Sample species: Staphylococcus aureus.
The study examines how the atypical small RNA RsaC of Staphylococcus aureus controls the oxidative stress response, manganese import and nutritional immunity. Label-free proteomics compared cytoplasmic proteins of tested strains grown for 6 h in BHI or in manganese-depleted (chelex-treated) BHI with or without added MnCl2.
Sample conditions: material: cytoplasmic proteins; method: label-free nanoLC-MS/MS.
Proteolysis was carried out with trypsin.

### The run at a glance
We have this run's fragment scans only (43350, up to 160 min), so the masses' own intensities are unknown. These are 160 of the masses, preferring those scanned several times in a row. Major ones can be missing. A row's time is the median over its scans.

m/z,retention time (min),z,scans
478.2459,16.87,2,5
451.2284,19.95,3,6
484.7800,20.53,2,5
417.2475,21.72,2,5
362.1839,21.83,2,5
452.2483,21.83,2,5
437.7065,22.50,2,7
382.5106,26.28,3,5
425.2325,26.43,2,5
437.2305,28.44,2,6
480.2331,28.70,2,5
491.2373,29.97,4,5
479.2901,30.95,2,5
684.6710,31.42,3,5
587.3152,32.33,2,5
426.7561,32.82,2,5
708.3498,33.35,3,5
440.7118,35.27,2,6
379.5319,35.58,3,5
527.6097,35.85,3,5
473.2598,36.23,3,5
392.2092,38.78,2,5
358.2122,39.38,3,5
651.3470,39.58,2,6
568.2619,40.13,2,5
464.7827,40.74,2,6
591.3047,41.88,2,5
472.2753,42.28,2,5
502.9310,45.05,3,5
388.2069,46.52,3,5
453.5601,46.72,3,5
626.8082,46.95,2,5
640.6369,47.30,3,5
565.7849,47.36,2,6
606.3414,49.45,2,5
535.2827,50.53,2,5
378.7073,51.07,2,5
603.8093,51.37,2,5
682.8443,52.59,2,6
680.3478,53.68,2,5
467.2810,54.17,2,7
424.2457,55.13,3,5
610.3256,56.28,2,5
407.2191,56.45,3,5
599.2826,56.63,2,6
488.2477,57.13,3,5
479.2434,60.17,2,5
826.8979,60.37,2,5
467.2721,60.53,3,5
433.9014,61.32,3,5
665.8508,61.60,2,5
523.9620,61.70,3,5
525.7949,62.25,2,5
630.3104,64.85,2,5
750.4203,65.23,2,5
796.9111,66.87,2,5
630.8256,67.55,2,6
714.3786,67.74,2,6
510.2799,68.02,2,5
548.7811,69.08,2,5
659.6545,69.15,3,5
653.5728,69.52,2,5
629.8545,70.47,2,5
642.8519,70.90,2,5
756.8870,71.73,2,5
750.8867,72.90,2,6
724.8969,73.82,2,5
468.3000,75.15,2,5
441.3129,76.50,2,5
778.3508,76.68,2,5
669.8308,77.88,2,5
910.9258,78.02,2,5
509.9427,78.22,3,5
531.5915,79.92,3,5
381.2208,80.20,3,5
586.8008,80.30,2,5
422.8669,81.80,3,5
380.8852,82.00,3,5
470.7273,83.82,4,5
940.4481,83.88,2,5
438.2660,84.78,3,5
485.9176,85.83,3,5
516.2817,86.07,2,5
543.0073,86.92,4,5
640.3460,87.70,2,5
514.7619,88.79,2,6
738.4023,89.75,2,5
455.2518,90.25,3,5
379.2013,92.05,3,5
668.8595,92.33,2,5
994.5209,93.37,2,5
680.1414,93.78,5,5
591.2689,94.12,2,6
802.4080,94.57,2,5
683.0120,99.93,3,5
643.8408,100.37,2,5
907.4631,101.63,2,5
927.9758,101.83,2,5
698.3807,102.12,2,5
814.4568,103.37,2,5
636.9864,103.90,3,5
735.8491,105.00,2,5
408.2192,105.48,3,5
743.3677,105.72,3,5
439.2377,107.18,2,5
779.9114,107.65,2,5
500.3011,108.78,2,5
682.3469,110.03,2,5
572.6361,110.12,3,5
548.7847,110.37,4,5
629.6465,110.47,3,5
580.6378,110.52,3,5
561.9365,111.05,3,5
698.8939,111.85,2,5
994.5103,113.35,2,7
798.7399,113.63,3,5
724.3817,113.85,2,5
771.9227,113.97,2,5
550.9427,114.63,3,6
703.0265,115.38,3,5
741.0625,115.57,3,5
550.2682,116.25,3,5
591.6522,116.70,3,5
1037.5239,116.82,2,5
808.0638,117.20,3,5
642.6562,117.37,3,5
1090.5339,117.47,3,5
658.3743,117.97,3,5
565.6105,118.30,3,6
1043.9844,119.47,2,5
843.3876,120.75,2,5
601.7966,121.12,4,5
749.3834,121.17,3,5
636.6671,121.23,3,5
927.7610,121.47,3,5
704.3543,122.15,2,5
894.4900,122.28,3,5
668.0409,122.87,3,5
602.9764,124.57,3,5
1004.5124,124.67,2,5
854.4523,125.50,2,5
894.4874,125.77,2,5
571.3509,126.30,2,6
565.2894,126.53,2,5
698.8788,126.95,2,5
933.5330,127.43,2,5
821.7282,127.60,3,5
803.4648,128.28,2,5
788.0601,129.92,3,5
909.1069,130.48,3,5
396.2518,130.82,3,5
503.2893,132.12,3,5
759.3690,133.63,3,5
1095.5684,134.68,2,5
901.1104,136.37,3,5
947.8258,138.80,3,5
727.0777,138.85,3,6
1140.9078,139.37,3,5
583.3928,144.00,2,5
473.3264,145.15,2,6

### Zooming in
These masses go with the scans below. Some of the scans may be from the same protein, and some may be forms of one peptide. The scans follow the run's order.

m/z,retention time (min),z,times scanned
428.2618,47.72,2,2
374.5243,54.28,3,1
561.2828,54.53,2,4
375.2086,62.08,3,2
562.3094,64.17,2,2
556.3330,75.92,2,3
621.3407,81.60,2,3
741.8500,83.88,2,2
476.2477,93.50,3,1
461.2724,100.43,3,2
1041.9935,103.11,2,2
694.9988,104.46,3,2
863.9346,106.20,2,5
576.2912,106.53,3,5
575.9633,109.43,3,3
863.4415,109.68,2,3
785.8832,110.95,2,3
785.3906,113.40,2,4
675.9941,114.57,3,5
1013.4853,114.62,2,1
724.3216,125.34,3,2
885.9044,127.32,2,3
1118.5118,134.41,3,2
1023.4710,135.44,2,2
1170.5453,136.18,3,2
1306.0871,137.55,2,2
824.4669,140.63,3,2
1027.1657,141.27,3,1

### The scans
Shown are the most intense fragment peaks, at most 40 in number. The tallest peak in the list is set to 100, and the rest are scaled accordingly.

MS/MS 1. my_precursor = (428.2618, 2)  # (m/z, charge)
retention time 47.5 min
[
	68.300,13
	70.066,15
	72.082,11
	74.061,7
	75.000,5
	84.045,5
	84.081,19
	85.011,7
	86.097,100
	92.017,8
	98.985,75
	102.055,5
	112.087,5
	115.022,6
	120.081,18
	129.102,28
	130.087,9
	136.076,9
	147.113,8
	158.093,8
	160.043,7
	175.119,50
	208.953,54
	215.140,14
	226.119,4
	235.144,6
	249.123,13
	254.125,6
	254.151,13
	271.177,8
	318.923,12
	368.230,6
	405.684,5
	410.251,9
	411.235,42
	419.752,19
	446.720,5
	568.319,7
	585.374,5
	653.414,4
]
First choice: NRSPLIR
Chance of being right: 0.85
Not ruled out: nothing close
Ion assignments: 86.097 (imm. L/I), 175.119 (y1), 419.752 (precursor-NH3^2), 70.066 (imm. P), 158.093 (y1-NH3), 271.177 (y2-NH3), 568.319 (b5), 254.125 (b2-NH3), 112.087 (imm. R-NH3), 585.374 (y5)

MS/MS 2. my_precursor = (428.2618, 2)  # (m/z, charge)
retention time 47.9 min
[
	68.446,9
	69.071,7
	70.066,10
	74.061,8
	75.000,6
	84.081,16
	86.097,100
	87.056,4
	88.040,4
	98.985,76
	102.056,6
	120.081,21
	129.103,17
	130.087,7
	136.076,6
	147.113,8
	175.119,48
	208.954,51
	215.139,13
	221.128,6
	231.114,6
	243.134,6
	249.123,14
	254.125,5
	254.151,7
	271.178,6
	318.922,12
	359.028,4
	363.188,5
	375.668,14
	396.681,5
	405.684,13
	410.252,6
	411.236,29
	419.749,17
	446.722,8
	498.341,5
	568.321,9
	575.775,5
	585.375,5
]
The same precursor as scan 1 and at about the same time. Recurring here: scan 1's b5, y1 and y5.
First choice: NRSPLIR
Chance of being right: 0.99
Not ruled out: nothing close
Ion assignments: 86.097 (imm. L/I), 175.119 (y1), 419.749 (precursor-NH3^2), 70.066 (imm. P), 568.321 (b5), 271.178 (y2-NH3), 254.125 (b2-NH3), 498.341 (y4), 585.375 (y5), 87.056 (a1)

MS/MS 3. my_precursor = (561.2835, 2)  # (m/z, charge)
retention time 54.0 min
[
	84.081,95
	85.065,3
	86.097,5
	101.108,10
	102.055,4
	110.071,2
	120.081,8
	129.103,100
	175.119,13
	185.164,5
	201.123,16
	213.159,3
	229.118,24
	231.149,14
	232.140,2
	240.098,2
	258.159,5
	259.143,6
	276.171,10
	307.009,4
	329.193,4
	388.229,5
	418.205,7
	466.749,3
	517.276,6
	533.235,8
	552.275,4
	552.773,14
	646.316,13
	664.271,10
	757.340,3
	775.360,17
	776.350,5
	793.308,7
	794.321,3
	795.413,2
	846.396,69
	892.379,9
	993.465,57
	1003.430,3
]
First choice: KFAEEENVR
Chance of being right: 0.99
Not ruled out: nothing close
Ion assignments: 84.081 (imm. K-NH3), 846.396 (y7), 993.465 (y8), 775.360 (y6), 552.773 (precursor-NH3^2), 175.119 (y1), 646.316 (y5), 101.108 (a1), 276.171 (b2), 120.081 (imm. F), 517.276 (y4), 259.143 (y4^2), 388.229 (y3), 258.159 (b2-H2O), 102.055 (imm. E), 552.275 (precursor-H2O^2)

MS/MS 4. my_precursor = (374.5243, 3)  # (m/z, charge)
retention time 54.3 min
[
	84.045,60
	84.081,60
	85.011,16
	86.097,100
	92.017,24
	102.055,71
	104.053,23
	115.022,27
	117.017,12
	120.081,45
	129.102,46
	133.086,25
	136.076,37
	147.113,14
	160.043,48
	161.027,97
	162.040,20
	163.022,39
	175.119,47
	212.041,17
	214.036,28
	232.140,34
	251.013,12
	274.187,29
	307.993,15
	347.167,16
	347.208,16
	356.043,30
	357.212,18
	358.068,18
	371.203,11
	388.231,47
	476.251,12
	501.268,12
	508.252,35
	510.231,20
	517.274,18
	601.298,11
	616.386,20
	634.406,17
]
The same neutral mass as scan 3, in a different charge state and at about the same time. Shared peaks include that scan's y1, y3 and y4.
First choice: KFAEEENVR
Chance of being right: 0.99
Not ruled out: nothing close
Ion assignments: 102.055 (imm. E), 84.081 (imm. K-NH3), 84.045 (imm. E-H2O), 175.119 (y1), 388.231 (y3), 120.081 (imm. F), 274.187 (y2), 517.274 (y4), 347.208 (b3), 476.251 (b4), 371.203 (y3-NH3)

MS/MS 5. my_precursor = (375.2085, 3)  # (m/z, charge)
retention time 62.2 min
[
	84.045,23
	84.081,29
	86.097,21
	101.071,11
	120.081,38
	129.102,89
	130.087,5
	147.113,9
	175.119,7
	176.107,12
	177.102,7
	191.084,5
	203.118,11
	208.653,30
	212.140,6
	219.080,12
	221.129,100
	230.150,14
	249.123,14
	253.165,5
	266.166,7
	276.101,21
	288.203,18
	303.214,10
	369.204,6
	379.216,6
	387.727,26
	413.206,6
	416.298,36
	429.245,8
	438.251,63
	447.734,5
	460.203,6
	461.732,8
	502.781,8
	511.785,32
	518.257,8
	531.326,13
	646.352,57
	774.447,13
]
First choice: TFTKDDIRK
Chance of being right: 0.99
Not ruled out: nothing close
Ion assignments: 221.129 (a2), 129.102 (y1-H2O), 438.251 (y7^2), 646.352 (y5), 120.081 (imm. F), 416.298 (y3), 511.785 (y8^2), 208.653 (y3^2), 84.081 (imm. K-NH3), 387.727 (y6^2), 86.097 (imm. L/I), 230.150 (int(TK)), 249.123 (b2), 774.447 (y6), 531.326 (y4), 303.214 (y2), 147.113 (y1), 502.781 (y8-H2O^2), 429.245 (y7-H2O^2), 266.166 (y4^2), 379.216 (y6-NH3^2), 369.204 (precursor-H2O^3), 460.203 (int(TKDD)), 212.140 (int(TK-H2O)), 130.087 (y1-NH3)

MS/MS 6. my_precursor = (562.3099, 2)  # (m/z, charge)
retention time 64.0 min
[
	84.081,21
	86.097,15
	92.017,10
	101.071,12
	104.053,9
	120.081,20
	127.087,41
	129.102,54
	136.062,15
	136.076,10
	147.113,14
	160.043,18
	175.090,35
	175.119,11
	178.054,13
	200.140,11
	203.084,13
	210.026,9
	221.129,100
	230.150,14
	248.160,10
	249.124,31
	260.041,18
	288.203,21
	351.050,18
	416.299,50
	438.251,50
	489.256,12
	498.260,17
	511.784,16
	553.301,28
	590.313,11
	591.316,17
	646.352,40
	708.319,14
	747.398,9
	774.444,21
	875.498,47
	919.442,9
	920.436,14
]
The same neutral mass as scan 5, in a different charge state, but 2 min later. Recurring here: scan 5's b2, y1, y3, y5, y6, y7^2 and y8^2.
First choice: TFTKDDIRK
Chance of being right: 0.99
Not ruled out: nothing close
Ion assignments: 221.129 (a2), 129.102 (y1-H2O), 416.299 (y3), 438.251 (y7^2), 875.498 (y7), 646.352 (y5), 249.124 (b2), 553.301 (precursor-H2O^2), 84.081 (imm. K-NH3), 774.444 (y6), 120.081 (imm. F), 511.784 (y8^2), 86.097 (imm. L/I), 230.150 (int(TK)), 147.113 (y1), 708.319 (b6), 489.256 (b8^2)

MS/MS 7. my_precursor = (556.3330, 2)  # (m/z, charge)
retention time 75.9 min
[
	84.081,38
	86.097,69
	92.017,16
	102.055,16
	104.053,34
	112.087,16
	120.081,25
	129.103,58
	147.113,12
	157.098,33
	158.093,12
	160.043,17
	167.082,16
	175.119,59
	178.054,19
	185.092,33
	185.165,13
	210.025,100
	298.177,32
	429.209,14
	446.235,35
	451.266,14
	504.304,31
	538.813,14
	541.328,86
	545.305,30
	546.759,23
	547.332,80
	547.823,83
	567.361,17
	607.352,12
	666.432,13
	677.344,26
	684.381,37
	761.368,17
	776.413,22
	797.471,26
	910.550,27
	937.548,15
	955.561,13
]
First choice: SPLIRVPSSR
Chance of being right: 0.99
Not ruled out: nothing close
Ion assignments: 547.823 (precursor-NH3^2), 547.332 (precursor-H2O^2), 86.097 (imm. L/I), 175.119 (y1), 684.381 (y6-NH3), 446.235 (y4), 185.092 (b2), 157.098 (a2), 298.177 (b3), 504.304 (y9-NH3^2), 545.305 (y5), 910.550 (y8-NH3), 797.471 (y7-NH3), 567.361 (b5), 112.087 (imm. R-NH3), 167.082 (b2-H2O), 937.548 (b9), 429.209 (y4-NH3), 666.432 (b6), 158.093 (y1-NH3)

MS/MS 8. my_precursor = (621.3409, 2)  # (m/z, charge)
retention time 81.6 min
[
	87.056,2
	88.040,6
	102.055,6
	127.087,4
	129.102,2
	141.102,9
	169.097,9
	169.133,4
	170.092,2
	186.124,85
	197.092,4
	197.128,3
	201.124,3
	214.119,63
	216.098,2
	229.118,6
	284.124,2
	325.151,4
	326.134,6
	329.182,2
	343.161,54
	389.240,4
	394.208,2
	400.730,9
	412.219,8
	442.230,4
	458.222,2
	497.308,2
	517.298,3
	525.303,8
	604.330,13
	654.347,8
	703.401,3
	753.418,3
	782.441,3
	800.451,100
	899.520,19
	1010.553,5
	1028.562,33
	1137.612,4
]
First choice: NVEVPVSQLEK
Chance of being right: 0.99
Not ruled out: nothing close
Ion assignments: 800.451 (y7), 186.124 (a2), 214.119 (b2), 343.161 (b3), 1028.562 (y9), 899.520 (y8), 604.330 (y5), 400.730 (y7^2), 525.303 (int(PVSQL)), 412.219 (int(PVSQ)), 654.347 (int(PVSQLE)), 102.055 (imm. E), 229.118 (int(VE)), 326.134 (b3-NH3), 1010.553 (y9-H2O), 197.092 (b2-NH3), 442.230 (b4), 389.240 (y3), 169.133 (int(VP-CO)), 325.151 (b3-H2O), 201.124 (int(VE-CO)), 703.401 (y6), 782.441 (y7-H2O), 517.298 (y4), 197.128 (int(VP)), 87.056 (a1), 458.222 (int(SQLE)), 216.098 (int(SQ)), 129.102 (y1-H2O), 329.182 (int(SQL))

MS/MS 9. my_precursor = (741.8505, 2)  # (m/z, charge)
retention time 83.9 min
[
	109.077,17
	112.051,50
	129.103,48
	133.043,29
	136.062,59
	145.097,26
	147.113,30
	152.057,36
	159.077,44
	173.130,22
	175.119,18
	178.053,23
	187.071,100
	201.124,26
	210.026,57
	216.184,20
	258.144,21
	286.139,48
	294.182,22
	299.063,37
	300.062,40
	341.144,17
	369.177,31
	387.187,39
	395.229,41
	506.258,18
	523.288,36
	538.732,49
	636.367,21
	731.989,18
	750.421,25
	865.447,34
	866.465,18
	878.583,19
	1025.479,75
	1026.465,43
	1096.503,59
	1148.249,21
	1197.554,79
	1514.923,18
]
First choice: DAVTAC[Carbamidomethyl]DNIQTFK
Chance of being right: 0.99
Not ruled out: nothing close
Ion assignments: 187.071 (b2), 1197.554 (y10), 1025.479 (y8), 1096.503 (y9), 286.139 (b3), 129.103 (y1-H2O), 159.077 (a2), 395.229 (y3), 387.187 (b4), 523.288 (y4), 865.447 (y7), 369.177 (b4-H2O), 147.113 (y1), 133.043 (imm. C(cam)), 201.124 (int(VT)), 750.421 (y6), 173.130 (int(VT-CO)), 294.182 (y2), 258.144 (a3), 636.367 (y5), 506.258 (y4-NH3)

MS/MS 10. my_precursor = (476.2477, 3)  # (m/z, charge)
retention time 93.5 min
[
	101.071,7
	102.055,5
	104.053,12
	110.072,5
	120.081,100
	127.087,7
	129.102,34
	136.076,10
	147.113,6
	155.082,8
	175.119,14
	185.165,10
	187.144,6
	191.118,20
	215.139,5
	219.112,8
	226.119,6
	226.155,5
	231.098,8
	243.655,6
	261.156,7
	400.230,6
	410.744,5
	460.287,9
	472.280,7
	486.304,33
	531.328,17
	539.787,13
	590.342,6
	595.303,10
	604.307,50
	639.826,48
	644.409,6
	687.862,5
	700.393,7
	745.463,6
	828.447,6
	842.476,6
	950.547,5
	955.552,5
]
First choice: FAEEENVRYLR picked at isotope +1
Chance of being right: 0.90
Not ruled out: nothing close
Ion assignments: 120.081 (imm. F), 604.307 (y9^2), 639.826 (y10^2), 191.118 (a2), 175.119 (y1), 539.787 (y8^2), 595.303 (y9-H2O^2), 136.076 (imm. Y), 219.112 (b2), 590.342 (y4-NH3), 102.055 (imm. E), 410.744 (y6^2)

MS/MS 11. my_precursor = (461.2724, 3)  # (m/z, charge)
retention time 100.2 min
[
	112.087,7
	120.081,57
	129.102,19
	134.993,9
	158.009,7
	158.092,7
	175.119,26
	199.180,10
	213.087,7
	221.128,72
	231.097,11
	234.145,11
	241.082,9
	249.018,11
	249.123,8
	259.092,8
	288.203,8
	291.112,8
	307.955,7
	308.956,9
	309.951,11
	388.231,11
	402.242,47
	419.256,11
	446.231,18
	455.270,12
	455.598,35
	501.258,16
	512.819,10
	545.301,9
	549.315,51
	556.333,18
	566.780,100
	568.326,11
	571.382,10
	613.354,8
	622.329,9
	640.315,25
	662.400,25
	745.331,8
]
Relative to scan 7, this peptide measures about 270.14 Da heavier. Shared peaks include scan 7's y1, y4 and y5. Moved by the same mass: that scan's b3 to 568.326 (b5 here).
First choice: NRSPLIRVPSSR
Chance of being right: 0.99
Not ruled out: nothing close
Ion assignments: 455.598 (precursor-NH3^3), 175.119 (y1), 556.333 (y10^2), 446.231 (y4), 455.270 (precursor-H2O^3), 568.326 (b5), 419.256 (b7^2), 512.819 (y9^2), 545.301 (y5), 158.092 (y1-NH3), 112.087 (imm. R-NH3)

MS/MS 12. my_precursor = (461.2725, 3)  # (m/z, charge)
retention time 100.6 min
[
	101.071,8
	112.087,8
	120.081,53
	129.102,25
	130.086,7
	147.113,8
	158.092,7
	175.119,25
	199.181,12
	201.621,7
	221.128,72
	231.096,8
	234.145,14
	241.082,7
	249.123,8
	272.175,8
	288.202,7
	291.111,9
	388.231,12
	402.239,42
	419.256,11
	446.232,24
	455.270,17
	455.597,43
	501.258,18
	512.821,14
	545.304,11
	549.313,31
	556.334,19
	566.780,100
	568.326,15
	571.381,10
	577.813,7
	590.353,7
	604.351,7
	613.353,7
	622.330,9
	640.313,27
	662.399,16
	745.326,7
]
Same precursor as scan 11 and at about the same time. Recurring here: scan 11's b5, b7^2, y1, y4, y5, y9^2 and y10^2.
First choice: NRSPLIRVPSSR
Chance of being right: 0.99
Not ruled out: nothing close
Ion assignments: 455.597 (precursor-NH3^3), 175.119 (y1), 446.232 (y4), 556.334 (y10^2), 455.270 (precursor-H2O^3), 568.326 (b5), 512.821 (y9^2), 545.304 (y5), 419.256 (b7^2), 112.087 (imm. R-NH3), 604.351 (b11^2), 158.092 (y1-NH3)

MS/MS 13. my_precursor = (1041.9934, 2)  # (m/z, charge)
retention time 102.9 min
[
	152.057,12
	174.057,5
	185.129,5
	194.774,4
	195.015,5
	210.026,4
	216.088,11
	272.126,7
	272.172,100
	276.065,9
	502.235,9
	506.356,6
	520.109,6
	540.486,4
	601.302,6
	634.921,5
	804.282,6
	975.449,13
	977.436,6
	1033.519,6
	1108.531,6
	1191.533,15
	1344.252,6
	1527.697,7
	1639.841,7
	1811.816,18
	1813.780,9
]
First choice: LIC[Carbamidomethyl]DVYKTDGTPFEGDPR
Chance of being right: 0.90
Not ruled out: nothing close
Ion assignments: 272.172 (y2), 1811.816 (b16), 1191.533 (y11), 975.449 (y9), 502.235 (b4), 276.065 (int(C[Carbamidomethyl]D)), 1108.531 (b9), 601.302 (b5)

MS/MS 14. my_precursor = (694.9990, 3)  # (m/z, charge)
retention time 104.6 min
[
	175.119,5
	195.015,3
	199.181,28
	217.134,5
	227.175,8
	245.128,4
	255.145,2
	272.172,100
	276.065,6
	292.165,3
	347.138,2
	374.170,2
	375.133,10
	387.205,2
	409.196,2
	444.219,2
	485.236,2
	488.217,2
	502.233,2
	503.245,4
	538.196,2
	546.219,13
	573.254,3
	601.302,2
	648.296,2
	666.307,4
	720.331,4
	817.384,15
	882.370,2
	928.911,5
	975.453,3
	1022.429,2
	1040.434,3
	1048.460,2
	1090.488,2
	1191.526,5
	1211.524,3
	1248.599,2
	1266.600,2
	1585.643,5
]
Same neutral mass as scan 13, at another charge, but 2 min later. Recurring here: that scan's b4, b5, y2, y9 and y11.
First choice: LIC[Carbamidomethyl]DVYKTDGTPFEGDPR
Chance of being right: 0.99
Not ruled out: nothing close
Ion assignments: 272.172 (y2), 199.181 (a2), 817.384 (y7), 546.219 (int(PFEGD)), 375.133 (int(C[Carbamidomethyl]DV)), 227.175 (b2), 276.065 (int(C[Carbamidomethyl]D)), 928.911 (y16^2), 175.119 (y1), 217.134 (int(PF-CO)), 1191.526 (y11), 720.331 (y6), 245.128 (int(PF)), 975.453 (y9), 292.165 (int(YK)), 409.196 (y7^2), 1090.488 (y10), 374.170 (int(PFE)), 502.233 (b4), 488.217 (int(IC[Carbamidomethyl]DV)), 255.145 (y2-NH3), 387.205 (b3), 444.219 (y4), 1248.599 (b11-H2O), 538.196 (int(C[Carbamidomethyl]DVY)), 1266.600 (b11), 601.302 (b5)

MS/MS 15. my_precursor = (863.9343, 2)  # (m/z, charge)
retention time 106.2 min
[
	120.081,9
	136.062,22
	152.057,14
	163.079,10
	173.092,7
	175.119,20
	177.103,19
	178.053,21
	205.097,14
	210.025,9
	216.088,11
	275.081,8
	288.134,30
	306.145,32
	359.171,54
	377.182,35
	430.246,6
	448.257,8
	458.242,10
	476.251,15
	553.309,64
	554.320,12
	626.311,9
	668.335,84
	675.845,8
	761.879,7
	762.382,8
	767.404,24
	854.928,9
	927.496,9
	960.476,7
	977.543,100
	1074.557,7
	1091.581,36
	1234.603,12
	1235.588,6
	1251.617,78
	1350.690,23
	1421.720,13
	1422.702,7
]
First choice: GFTAVC[Carbamidomethyl]NPLVN[Deamidated]SYKR
Chance of being right: 0.99
Not ruled out: nothing close
Ion assignments: 977.543 (y8), 668.335 (y5), 1251.617 (y10), 553.309 (y4), 359.171 (b4-H2O), 1091.581 (y9), 377.182 (b4), 306.145 (b3), 288.134 (b3-H2O), 767.404 (y6), 1350.690 (y11), 175.119 (y1), 177.103 (a2), 476.251 (b5), 205.097 (b2), 1421.720 (y12), 458.242 (b5-H2O), 854.928 (precursor-H2O^2), 120.081 (imm. F), 626.311 (y10^2), 675.845 (y11^2), 448.257 (a5), 275.081 (int(C[Carbamidomethyl]N)), 173.092 (int(TA)), 1074.557 (y9-NH3)

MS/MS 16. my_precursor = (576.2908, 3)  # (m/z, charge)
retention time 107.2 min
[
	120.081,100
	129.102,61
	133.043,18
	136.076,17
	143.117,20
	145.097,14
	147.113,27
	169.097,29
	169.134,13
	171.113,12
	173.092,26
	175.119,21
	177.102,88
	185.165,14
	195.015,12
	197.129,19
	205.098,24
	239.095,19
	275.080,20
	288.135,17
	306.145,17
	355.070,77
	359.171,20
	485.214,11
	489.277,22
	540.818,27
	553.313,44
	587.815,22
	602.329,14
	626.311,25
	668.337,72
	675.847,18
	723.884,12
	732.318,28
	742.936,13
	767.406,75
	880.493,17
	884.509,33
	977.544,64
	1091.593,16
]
Same neutral mass as scan 15, in a different charge state. Recurring here: scan 15's y1, y4, y5, y6, y8, y9, y10^2 and y11^2.
First choice: GFTAVC[Carbamidomethyl]NPLVN[Deamidated]SYKR
Chance of being right: 0.99
Not ruled out: nothing close
Ion assignments: 120.081 (imm. F), 177.102 (a2), 767.406 (y6), 668.337 (y5), 977.544 (y8), 553.313 (y4), 732.318 (b7-H2O), 173.092 (int(TA)), 626.311 (y10^2), 205.098 (b2), 489.277 (y8^2), 175.119 (y1), 143.117 (int(AV-CO)), 359.171 (b4-H2O), 275.080 (int(C[Carbamidomethyl]N)), 133.043 (imm. C(cam)), 675.847 (y11^2), 880.493 (y7), 288.135 (b3-H2O), 136.076 (imm. Y), 306.145 (b3), 1091.593 (y9), 145.097 (int(TA-CO)), 171.113 (int(AV))

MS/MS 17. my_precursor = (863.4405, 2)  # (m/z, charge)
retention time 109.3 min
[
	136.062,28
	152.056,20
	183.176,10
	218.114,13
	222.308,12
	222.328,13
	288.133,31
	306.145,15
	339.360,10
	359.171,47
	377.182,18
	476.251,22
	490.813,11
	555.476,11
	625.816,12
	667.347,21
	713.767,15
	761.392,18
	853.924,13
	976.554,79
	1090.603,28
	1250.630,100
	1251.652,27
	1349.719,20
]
Relative to scan 16, this peptide measures about 0.98 Da lighter. The peaks in common include scan 16's b3. Shifted by that mass, divided by the ion's charge: that scan's y5 to 667.347, y8 to 976.554, y9 to 1090.603, y10^2 to 625.816.
First choice: GFTAVC[Carbamidomethyl]NPLVNSYKR
Chance of being right: 0.99
Not ruled out: nothing close
Ion assignments: 1250.630 (y10), 976.554 (y8), 359.171 (b4-H2O), 288.133 (b3-H2O), 1090.603 (y9), 476.251 (b5), 667.347 (y5), 1349.719 (y11), 761.392 (y13^2), 377.182 (b4), 306.145 (b3), 625.816 (y10^2)

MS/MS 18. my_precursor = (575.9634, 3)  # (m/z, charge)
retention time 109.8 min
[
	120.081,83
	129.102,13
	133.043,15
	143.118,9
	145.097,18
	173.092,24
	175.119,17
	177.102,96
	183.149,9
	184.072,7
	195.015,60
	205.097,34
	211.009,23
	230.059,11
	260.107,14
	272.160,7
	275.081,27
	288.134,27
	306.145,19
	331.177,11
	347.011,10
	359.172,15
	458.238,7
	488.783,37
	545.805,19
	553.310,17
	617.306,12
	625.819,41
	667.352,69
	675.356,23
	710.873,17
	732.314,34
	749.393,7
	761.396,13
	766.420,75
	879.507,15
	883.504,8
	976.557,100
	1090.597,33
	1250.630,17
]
The same neutral mass as scan 17, at another charge and at about the same time. Shared peaks include scan 17's b3, y5, y8, y9, y10, y10^2 and y13^2.
First choice: GFTAVC[Carbamidomethyl]NPLVNSYKR
Chance of being right: 0.99
Not ruled out: nothing close
Ion assignments: 976.557 (y8), 177.102 (a2), 120.081 (imm. F), 766.420 (y6), 667.352 (y5), 625.819 (y10^2), 488.783 (y8^2), 732.314 (b7-H2O), 205.097 (b2), 1090.597 (y9), 288.134 (b3-H2O), 275.081 (int(C[Carbamidomethyl]N)), 173.092 (int(TA)), 675.356 (y11^2), 545.805 (y9^2), 306.145 (b3), 145.097 (int(TA-CO)), 175.119 (y1), 1250.630 (y10), 553.310 (y4), 710.873 (y12^2), 359.172 (b4-H2O), 133.043 (imm. C(cam)), 879.507 (y7), 260.107 (int(VC[Carbamidomethyl])), 761.396 (y13^2), 617.306 (y10-NH3^2), 749.393 (y6-NH3), 272.160 (int(TAV)), 458.238 (b5-H2O)

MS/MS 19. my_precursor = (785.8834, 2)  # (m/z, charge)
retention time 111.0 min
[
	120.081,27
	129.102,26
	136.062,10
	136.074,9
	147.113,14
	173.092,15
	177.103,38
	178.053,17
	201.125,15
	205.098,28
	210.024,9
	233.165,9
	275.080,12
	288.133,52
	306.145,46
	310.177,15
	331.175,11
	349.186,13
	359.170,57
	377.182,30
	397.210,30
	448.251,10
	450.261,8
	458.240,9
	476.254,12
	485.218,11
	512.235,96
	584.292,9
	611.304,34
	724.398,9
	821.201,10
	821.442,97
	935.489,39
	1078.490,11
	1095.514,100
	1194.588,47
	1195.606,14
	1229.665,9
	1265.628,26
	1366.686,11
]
Compared with scan 16, the neutral mass is about 156.10 Da lighter. Recurring here: scan 16's b2 and b3. Moved by the same mass: scan 16's y4 to 397.210 (y3 here), y5 to 512.235 (y4 here), y6 to 611.304 (y5 here), y7 to 724.398 (y6 here), y8 to 821.442 (y7 here).
First choice: GFTAVC[Carbamidomethyl]NPLVN[Deamidated]SYK
Chance of being right: 0.99
Not ruled out: nothing close
Ion assignments: 1095.514 (y9), 821.442 (y7), 512.235 (y4), 359.170 (b4-H2O), 288.133 (b3-H2O), 1194.588 (y10), 306.145 (b3), 935.489 (y8), 177.103 (a2), 611.304 (y5), 397.210 (y3), 377.182 (b4), 205.098 (b2), 120.081 (imm. F), 129.102 (y1-H2O), 1265.628 (y11), 173.092 (int(TA)), 310.177 (y2), 147.113 (y1), 349.186 (a4), 275.080 (int(C[Carbamidomethyl]N)), 476.254 (b5), 1078.490 (y9-NH3), 485.218 (int(C[Carbamidomethyl]NPL)), 1366.686 (y12), 724.398 (y6), 458.240 (b5-H2O), 136.074 (imm. Y)

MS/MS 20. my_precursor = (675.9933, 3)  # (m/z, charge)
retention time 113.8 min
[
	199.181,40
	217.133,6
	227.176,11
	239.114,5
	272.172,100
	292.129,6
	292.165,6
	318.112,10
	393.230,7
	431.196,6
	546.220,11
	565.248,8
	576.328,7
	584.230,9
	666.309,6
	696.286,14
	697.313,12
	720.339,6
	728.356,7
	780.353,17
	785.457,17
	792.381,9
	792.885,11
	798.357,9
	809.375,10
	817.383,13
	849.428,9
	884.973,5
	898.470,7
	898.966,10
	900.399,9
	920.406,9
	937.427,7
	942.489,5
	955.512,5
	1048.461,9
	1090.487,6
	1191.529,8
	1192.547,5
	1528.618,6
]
Compared with scan 14, the neutral mass is about 57.02 Da lighter. Recurring here: scan 14's b2, y2, y6, y7, y10 and y11. Shifted by that mass, divided by the ion's charge: that scan's y16^2 to 900.399.
First choice: LICDVYKTDGTPFEGDPR
Chance of being right: 0.90
Not ruled out: nothing close
Ion assignments: 272.172 (y2), 199.181 (a2), 817.383 (y7), 227.176 (b2), 546.220 (int(PFEGD)), 318.112 (int(CDV)), 900.399 (y16^2), 1191.529 (y11), 292.165 (int(YK)), 1090.487 (y10), 720.339 (y6), 431.196 (int(ICDV)), 1192.547 (b11-NH3)

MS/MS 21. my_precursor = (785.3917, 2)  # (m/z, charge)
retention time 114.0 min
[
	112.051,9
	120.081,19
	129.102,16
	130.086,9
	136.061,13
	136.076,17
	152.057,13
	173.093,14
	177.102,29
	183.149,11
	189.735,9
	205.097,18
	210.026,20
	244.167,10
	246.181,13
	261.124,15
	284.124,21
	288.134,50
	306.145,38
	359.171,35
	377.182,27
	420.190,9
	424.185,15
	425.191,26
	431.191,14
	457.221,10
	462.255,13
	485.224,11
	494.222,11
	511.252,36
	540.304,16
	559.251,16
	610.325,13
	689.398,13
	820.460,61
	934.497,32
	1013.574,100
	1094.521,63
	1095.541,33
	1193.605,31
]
Compared with scan 19, this peptide measures about 0.98 Da lighter. Recurring here: that scan's b2, b3 and b4. Shifted by that mass: that scan's y4 to 511.252, y5 to 610.325, y7 to 820.460, y8 to 934.497, y9 to 1094.521.
First choice: GFTAVC[Carbamidomethyl]NPLVNSYK
Chance of being right: 0.99
Not ruled out: nothing close
Ion assignments: 1094.521 (y9), 820.460 (y7), 288.134 (b3-H2O), 306.145 (b3), 511.252 (y4), 359.171 (b4-H2O), 934.497 (y8), 1193.605 (y10), 177.102 (a2), 377.182 (b4), 120.081 (imm. F), 205.097 (b2), 136.076 (imm. Y), 129.102 (y1-H2O), 173.093 (int(TA)), 610.325 (y5), 494.222 (y4-NH3), 130.086 (y1-NH3)

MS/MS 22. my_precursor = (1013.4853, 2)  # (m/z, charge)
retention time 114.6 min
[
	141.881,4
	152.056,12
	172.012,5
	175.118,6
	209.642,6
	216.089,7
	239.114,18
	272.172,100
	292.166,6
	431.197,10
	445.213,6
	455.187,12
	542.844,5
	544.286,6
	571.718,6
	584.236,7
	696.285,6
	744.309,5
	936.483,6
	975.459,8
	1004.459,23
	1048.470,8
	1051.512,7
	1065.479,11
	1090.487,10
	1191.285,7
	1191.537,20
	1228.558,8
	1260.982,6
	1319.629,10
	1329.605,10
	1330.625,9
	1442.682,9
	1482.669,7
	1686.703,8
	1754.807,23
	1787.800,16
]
The same neutral mass as scan 20, at another charge. Shared peaks include that scan's y2, y10 and y11.
First choice: LICDVYKTDGTPFEGDPR
Chance of being right: 0.90
Not ruled out: nothing close
Ion assignments: 272.172 (y2), 1004.459 (precursor-H2O^2), 1754.807 (b16), 1191.537 (y11), 1090.487 (y10), 431.197 (int(ICDV)), 1319.629 (y12), 975.459 (y9), 1051.512 (b9), 1482.669 (y13), 292.166 (int(YK)), 936.483 (b8), 544.286 (b5), 445.213 (b4), 175.118 (y1)

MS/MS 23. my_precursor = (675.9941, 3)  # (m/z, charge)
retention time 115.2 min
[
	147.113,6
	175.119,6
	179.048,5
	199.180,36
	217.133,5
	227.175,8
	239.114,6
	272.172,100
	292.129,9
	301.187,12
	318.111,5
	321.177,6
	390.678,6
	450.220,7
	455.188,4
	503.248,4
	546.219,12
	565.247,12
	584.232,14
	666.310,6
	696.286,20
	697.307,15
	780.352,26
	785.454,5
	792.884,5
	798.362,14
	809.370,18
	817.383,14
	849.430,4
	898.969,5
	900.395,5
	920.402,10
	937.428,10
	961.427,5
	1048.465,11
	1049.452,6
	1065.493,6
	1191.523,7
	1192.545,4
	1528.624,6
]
Same precursor as scan 20. Shared peaks include scan 20's b2, y2, y7, y11 and y16^2.
First choice: LICDVYKTDGTPFEGDPR
Chance of being right: 0.80
Not ruled out: nothing close
Ion assignments: 272.172 (y2), 199.180 (a2), 817.383 (y7), 546.219 (int(PFEGD)), 227.175 (b2), 1191.523 (y11), 175.119 (y1), 318.111 (int(CDV)), 900.395 (y16^2), 1192.545 (b11-NH3)

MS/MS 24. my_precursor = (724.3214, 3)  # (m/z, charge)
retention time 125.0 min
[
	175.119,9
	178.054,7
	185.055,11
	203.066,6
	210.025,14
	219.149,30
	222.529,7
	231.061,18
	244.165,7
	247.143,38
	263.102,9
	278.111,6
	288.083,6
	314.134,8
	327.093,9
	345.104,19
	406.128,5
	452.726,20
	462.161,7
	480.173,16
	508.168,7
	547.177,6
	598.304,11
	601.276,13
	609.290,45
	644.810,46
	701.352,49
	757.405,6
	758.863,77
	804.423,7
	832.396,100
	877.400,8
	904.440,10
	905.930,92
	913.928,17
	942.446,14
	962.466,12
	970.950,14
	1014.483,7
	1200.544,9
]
First choice: DDGGYFDLAPTDLGENC[Carbamidomethyl]RR
Chance of being right: 0.99
Not ruled out: nothing close
Ion assignments: 832.396 (y14^2), 758.863 (y13^2), 701.352 (y12^2), 644.810 (y11^2), 609.290 (y10^2), 452.726 (y7^2), 345.104 (b4), 231.061 (b2), 913.928 (y15^2), 480.173 (a5), 970.950 (y17^2), 942.446 (y16^2), 904.440 (y7), 1200.544 (y10-NH3), 175.119 (y1), 263.102 (int(FD)), 327.093 (b4-H2O), 314.134 (int(PTD)), 508.168 (b5), 203.066 (a2), 288.083 (b3)

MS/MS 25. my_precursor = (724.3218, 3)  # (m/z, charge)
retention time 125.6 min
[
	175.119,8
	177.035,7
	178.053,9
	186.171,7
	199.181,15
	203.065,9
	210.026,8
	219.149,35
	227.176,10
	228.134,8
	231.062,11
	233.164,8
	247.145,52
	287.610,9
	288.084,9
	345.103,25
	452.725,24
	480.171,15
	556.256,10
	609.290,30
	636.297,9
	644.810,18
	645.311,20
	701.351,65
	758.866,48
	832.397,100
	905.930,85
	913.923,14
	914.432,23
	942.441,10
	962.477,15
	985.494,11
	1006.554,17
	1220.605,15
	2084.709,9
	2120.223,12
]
Same precursor as scan 24. Shared peaks include scan 24's y7^2, y10^2, y11^2, y12^2, y13^2, y14^2, y15^2 and y16^2.
First choice: DDGGYFDLAPTDLGENC[Carbamidomethyl]RR
Chance of being right: 0.99
Not ruled out: nothing close
Ion assignments: 832.397 (y14^2), 701.351 (y12^2), 758.866 (y13^2), 609.290 (y10^2), 345.103 (b4), 452.725 (y7^2), 914.432 (y15^2 13C), 645.311 (y11^2 13C), 644.810 (y11^2), 913.923 (y15^2), 231.062 (b2), 942.441 (y16^2), 288.084 (b3), 203.065 (a2), 636.297 (y11-NH3^2), 175.119 (y1)

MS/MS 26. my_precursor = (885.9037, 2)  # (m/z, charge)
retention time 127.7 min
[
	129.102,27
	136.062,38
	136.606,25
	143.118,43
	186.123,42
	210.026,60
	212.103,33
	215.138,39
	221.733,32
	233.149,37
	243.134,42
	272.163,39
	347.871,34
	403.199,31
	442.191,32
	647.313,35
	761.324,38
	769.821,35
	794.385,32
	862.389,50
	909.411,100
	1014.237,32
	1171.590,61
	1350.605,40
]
First choice: GKENAFFDPNTEMGLT
Chance of being right: 0.90
Not ruled out: nothing close
Ion assignments: 909.411 (b8), 862.389 (y8), 186.123 (b2), 1350.605 (b12), 272.163 (y3-H2O), 215.138 (y2-H2O), 761.324 (b14-NH3^2), 233.149 (y2), 647.313 (b6), 769.821 (b14^2), 212.103 (int(PN)), 794.385 (b7), 442.191 (int(PNTE)), 403.199 (y4-H2O)

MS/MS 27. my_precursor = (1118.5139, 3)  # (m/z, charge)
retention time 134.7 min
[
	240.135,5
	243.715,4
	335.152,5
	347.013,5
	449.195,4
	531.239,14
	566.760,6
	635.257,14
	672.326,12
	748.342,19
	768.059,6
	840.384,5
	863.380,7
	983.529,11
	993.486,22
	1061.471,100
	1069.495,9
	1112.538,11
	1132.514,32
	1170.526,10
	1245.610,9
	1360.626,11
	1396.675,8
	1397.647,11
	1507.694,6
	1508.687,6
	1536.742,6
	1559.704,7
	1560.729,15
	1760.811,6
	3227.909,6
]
First choice: LDEKGEPTLELNDDGGYFDLAPTDLGENC[Carbamidomethyl]R
Chance of being right: 0.90
Not ruled out: nothing close
Ion assignments: 1061.471 (y9), 1132.514 (y10), 748.342 (y6), 531.239 (y9^2), 635.257 (y5), 672.326 (b6), 1112.538 (b10), 1360.626 (y12), 983.529 (b9), 1245.610 (y11), 863.380 (y7), 1508.687 (y13 13C), 566.760 (y10^2), 1507.694 (y13), 335.152 (y2), 449.195 (y3)

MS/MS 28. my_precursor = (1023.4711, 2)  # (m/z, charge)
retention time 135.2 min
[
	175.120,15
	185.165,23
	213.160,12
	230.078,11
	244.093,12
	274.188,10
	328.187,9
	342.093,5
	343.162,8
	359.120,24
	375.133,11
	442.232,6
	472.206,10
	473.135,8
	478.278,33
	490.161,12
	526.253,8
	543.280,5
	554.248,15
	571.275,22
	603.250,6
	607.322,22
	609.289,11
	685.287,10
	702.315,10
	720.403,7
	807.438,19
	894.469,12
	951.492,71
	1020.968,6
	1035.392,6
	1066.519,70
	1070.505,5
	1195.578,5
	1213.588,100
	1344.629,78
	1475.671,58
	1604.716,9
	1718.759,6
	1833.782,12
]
First choice: VLDNEMMFDGSSIEGFVR
Chance of being right: 0.99
Not ruled out: nothing close
Ion assignments: 1213.588 (y11), 1344.629 (y12), 951.492 (y9), 1066.519 (y10), 1475.671 (y13), 478.278 (y4), 359.120 (int(DNE)), 185.165 (a2), 571.275 (b5), 607.322 (y5), 807.438 (y7), 175.120 (y1), 554.248 (b5-NH3), 1833.782 (y16), 894.469 (y8), 213.160 (b2), 490.161 (int(DNEM)), 244.093 (int(NE)), 230.078 (int(DN)), 375.133 (int(NEM)), 472.206 (int(LDNE)), 702.315 (b6), 274.188 (y2), 685.287 (b6-NH3), 1604.716 (y14), 328.187 (b3), 343.162 (int(LDN)), 720.403 (y6), 1718.759 (y15), 442.232 (b4), 543.280 (a5), 1195.578 (y11-H2O)

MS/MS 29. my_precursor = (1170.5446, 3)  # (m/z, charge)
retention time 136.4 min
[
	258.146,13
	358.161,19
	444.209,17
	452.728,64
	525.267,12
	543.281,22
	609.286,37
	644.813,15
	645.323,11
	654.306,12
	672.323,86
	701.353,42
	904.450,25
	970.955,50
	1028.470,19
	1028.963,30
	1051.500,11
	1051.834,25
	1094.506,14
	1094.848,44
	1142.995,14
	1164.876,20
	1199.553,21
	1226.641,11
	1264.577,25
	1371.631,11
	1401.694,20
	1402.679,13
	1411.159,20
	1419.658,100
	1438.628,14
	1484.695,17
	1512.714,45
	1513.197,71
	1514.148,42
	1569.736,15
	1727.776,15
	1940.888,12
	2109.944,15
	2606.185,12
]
Relative to scan 27, this peptide measures about 156.09 Da heavier. Shared peaks include that scan's b6. Moved by the same mass, divided by the ion's charge: that scan's y6 to 904.450 (y7 here), y9^2 to 609.286 (y10^2 here), y10^2 to 644.813 (y11^2 here), y11 to 1401.694 (y12 here).
First choice: LDEKGEPTLELNDDGGYFDLAPTDLGENC[Carbamidomethyl]RR
Chance of being right: 0.90
Not ruled out: nothing close
Ion assignments: 1419.658 (y25^2), 672.323 (b6), 452.728 (y7^2), 970.955 (y17^2), 1512.714 (y27^2), 1094.848 (y29^3 13C), 701.353 (y12^2), 609.286 (y10^2), 904.450 (y7), 1051.834 (y28^3 13C), 543.281 (b5), 1199.553 (y21^2), 1411.159 (y25-NH3^2), 1164.876 (precursor-NH3^3), 1401.694 (y12), 358.161 (b3), 1028.470 (y18^2), 444.209 (y7-NH3^2), 1569.736 (b14), 644.813 (y11^2), 1094.506 (y29^3), 1142.995 (y20^2), 258.146 (int(EK)), 1940.888 (y17), 654.306 (b6-H2O), 2606.185 (b24), 525.267 (b5-H2O), 1051.500 (y28^3)

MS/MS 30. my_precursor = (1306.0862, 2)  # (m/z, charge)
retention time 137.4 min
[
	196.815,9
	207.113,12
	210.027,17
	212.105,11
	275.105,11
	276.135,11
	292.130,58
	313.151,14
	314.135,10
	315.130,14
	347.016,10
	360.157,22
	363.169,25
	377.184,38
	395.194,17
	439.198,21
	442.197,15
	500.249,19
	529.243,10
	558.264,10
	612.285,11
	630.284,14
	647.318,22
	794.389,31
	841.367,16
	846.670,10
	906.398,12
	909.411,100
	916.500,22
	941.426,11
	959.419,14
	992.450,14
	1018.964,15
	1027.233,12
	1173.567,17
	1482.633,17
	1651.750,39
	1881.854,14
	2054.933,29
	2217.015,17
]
Compared with scan 26, the neutral mass is about 840.36 Da heavier. Shared peaks include scan 26's b6, b7 and b8.
First choice: GKENAFFDPNTEMGLTETAYQFT
Chance of being right: 0.90
Not ruled out: nothing close
Ion assignments: 909.411 (b8), 292.130 (int(YQ)), 1651.750 (b15), 377.184 (y3-H2O), 794.389 (b7), 363.169 (int(AYQ)), 360.157 (int(FDP)), 647.318 (b6), 439.198 (int(YQF)), 500.249 (b5), 395.194 (y3), 2217.015 (b20), 841.367 (y7-H2O), 442.197 (int(PNTE)), 1018.964 (b19-NH3^2), 630.284 (b6-NH3), 313.151 (int(PNT)), 1881.854 (b17), 315.130 (int(ENA)), 941.426 (b17^2), 276.135 (int(QF)), 212.105 (int(PN)), 558.264 (y4)

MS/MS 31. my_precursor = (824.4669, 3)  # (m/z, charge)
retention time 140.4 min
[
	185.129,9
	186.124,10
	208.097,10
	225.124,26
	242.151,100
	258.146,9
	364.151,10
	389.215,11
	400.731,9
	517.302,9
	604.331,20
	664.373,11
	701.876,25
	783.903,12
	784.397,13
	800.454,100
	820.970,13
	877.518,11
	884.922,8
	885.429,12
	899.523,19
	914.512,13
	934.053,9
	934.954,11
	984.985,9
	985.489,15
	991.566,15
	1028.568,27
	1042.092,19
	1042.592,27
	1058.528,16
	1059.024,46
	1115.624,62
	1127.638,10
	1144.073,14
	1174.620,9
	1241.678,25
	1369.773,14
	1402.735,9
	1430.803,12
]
Against scan 8, this peptide measures about 1229.71 Da heavier. The peaks in common include that scan's y4, y5, y7, y7^2, y8 and y9.
First choice: LQFTDILGTIKNVEVPVSQLEK
Chance of being right: 0.99
Not ruled out: nothing close
Ion assignments: 800.454 (y7), 242.151 (b2), 1115.624 (y20^2), 1028.568 (y9), 225.124 (b2-NH3), 1241.678 (y11), 604.331 (y5), 899.523 (y8), 991.566 (y18^2), 1369.773 (y12), 820.970 (y15^2), 877.518 (y16^2), 664.373 (b12-NH3^2), 1127.638 (y10), 364.151 (int(FTD)), 258.146 (y2-H2O), 934.053 (y17^2), 400.731 (y7^2), 517.302 (y4)

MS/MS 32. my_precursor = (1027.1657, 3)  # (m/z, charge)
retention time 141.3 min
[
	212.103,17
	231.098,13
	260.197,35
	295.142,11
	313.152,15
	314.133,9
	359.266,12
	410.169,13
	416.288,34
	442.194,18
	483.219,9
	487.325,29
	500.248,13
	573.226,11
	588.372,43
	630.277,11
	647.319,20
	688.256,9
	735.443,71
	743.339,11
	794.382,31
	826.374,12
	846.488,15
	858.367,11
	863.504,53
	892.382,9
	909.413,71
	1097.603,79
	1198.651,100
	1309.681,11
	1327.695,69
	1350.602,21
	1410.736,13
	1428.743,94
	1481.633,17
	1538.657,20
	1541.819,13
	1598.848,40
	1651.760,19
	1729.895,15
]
Relative to scan 30, this peptide measures about 468.32 Da heavier. The peaks in common include scan 30's b5, b6, b7, b8 and b15. Shifted by that mass: that scan's y3 to 863.504 (y8 here).
First choice: GKENAFFDPNTEMGLTETAYQFTAGVLK
Chance of being right: 0.99
Not ruled out: nothing close
Ion assignments: 1198.651 (y11), 1428.743 (y13), 1097.603 (y10), 735.443 (y7), 909.413 (b8), 1327.695 (y12), 863.504 (y8), 588.372 (y6), 1598.848 (y15), 260.197 (y2), 416.288 (y4), 794.382 (b7), 487.325 (y5), 1350.602 (b12), 647.319 (b6), 1538.657 (b14), 1651.760 (b15), 442.194 (int(PNTE)), 1481.633 (b13), 212.103 (int(PN)), 1729.895 (y16), 313.152 (int(PNT)), 1410.736 (y13-H2O), 231.098 (int(TE)), 410.169 (int(FFD)), 500.248 (b5), 1541.819 (y14), 826.374 (b15^2), 359.266 (y3), 295.142 (int(PNT-H2O)), 1309.681 (y12-H2O), 892.382 (b8-NH3), 483.219 (b5-NH3)

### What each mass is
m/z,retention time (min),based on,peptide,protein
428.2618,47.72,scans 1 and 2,NRSPLIR,glnA
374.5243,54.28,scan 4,KFAEEENVR,glnA
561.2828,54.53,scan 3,KFAEEENVR,glnA
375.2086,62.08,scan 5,TFTKDDIRK,glnA
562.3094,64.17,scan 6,TFTKDDIRK,glnA
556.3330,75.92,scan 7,SPLIRVPSSR,glnA
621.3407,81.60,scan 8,NVEVPVSQLEK,glnA
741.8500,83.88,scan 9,DAVTAC[Carbamidomethyl]DNIQTFK,glnA
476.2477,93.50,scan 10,FAEEENVRYLR picked at isotope +1,glnA
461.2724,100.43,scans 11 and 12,NRSPLIRVPSSR,glnA
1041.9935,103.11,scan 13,LIC[Carbamidomethyl]DVYKTDGTPFEGDPR,glnA
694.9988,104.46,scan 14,LIC[Carbamidomethyl]DVYKTDGTPFEGDPR,glnA
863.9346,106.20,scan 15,GFTAVC[Carbamidomethyl]NPLVN[Deamidated]SYKR,glnA
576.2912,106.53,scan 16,GFTAVC[Carbamidomethyl]NPLVN[Deamidated]SYKR,glnA
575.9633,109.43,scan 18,GFTAVC[Carbamidomethyl]NPLVNSYKR,glnA
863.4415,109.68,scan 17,GFTAVC[Carbamidomethyl]NPLVNSYKR,glnA
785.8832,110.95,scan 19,GFTAVC[Carbamidomethyl]NPLVN[Deamidated]SYK,glnA
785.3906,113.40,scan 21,GFTAVC[Carbamidomethyl]NPLVNSYK,glnA
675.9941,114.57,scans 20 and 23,LICDVYKTDGTPFEGDPR,glnA
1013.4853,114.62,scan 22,LICDVYKTDGTPFEGDPR,glnA
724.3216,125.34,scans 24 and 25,DDGGYFDLAPTDLGENC[Carbamidomethyl]RR,glnA
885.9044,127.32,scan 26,GKENAFFDPNTEMGLT,glnA
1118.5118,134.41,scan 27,LDEKGEPTLELNDDGGYFDLAPTDLGENC[Carbamidomethyl]R,glnA
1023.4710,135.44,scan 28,VLDNEMMFDGSSIEGFVR,glnA
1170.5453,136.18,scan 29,LDEKGEPTLELNDDGGYFDLAPTDLGENC[Carbamidomethyl]RR,glnA
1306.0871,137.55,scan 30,GKENAFFDPNTEMGLTETAYQFT,glnA
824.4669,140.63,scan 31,LQFTDILGTIKNVEVPVSQLEK,glnA
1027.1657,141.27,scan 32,GKENAFFDPNTEMGLTETAYQFTAGVLK,glnA

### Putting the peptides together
- Scans 1, 2, 3, 4, 5, 6, 7, 8, 9, 10, 11, 12, 13, 14, 15, 16, 17, 18, 19, 20, 21, 22, 24, 25, 26, 27, 28, 29, 30, 31 and 32: 19 peptides of Glutamine synthetase (glnA, P0A040). These scans cover residues 5-64, 94-111, 142-172, 205-217, 255-282, 286-300 and 317-328 of its 446 residues. Scan 23 may belong here too.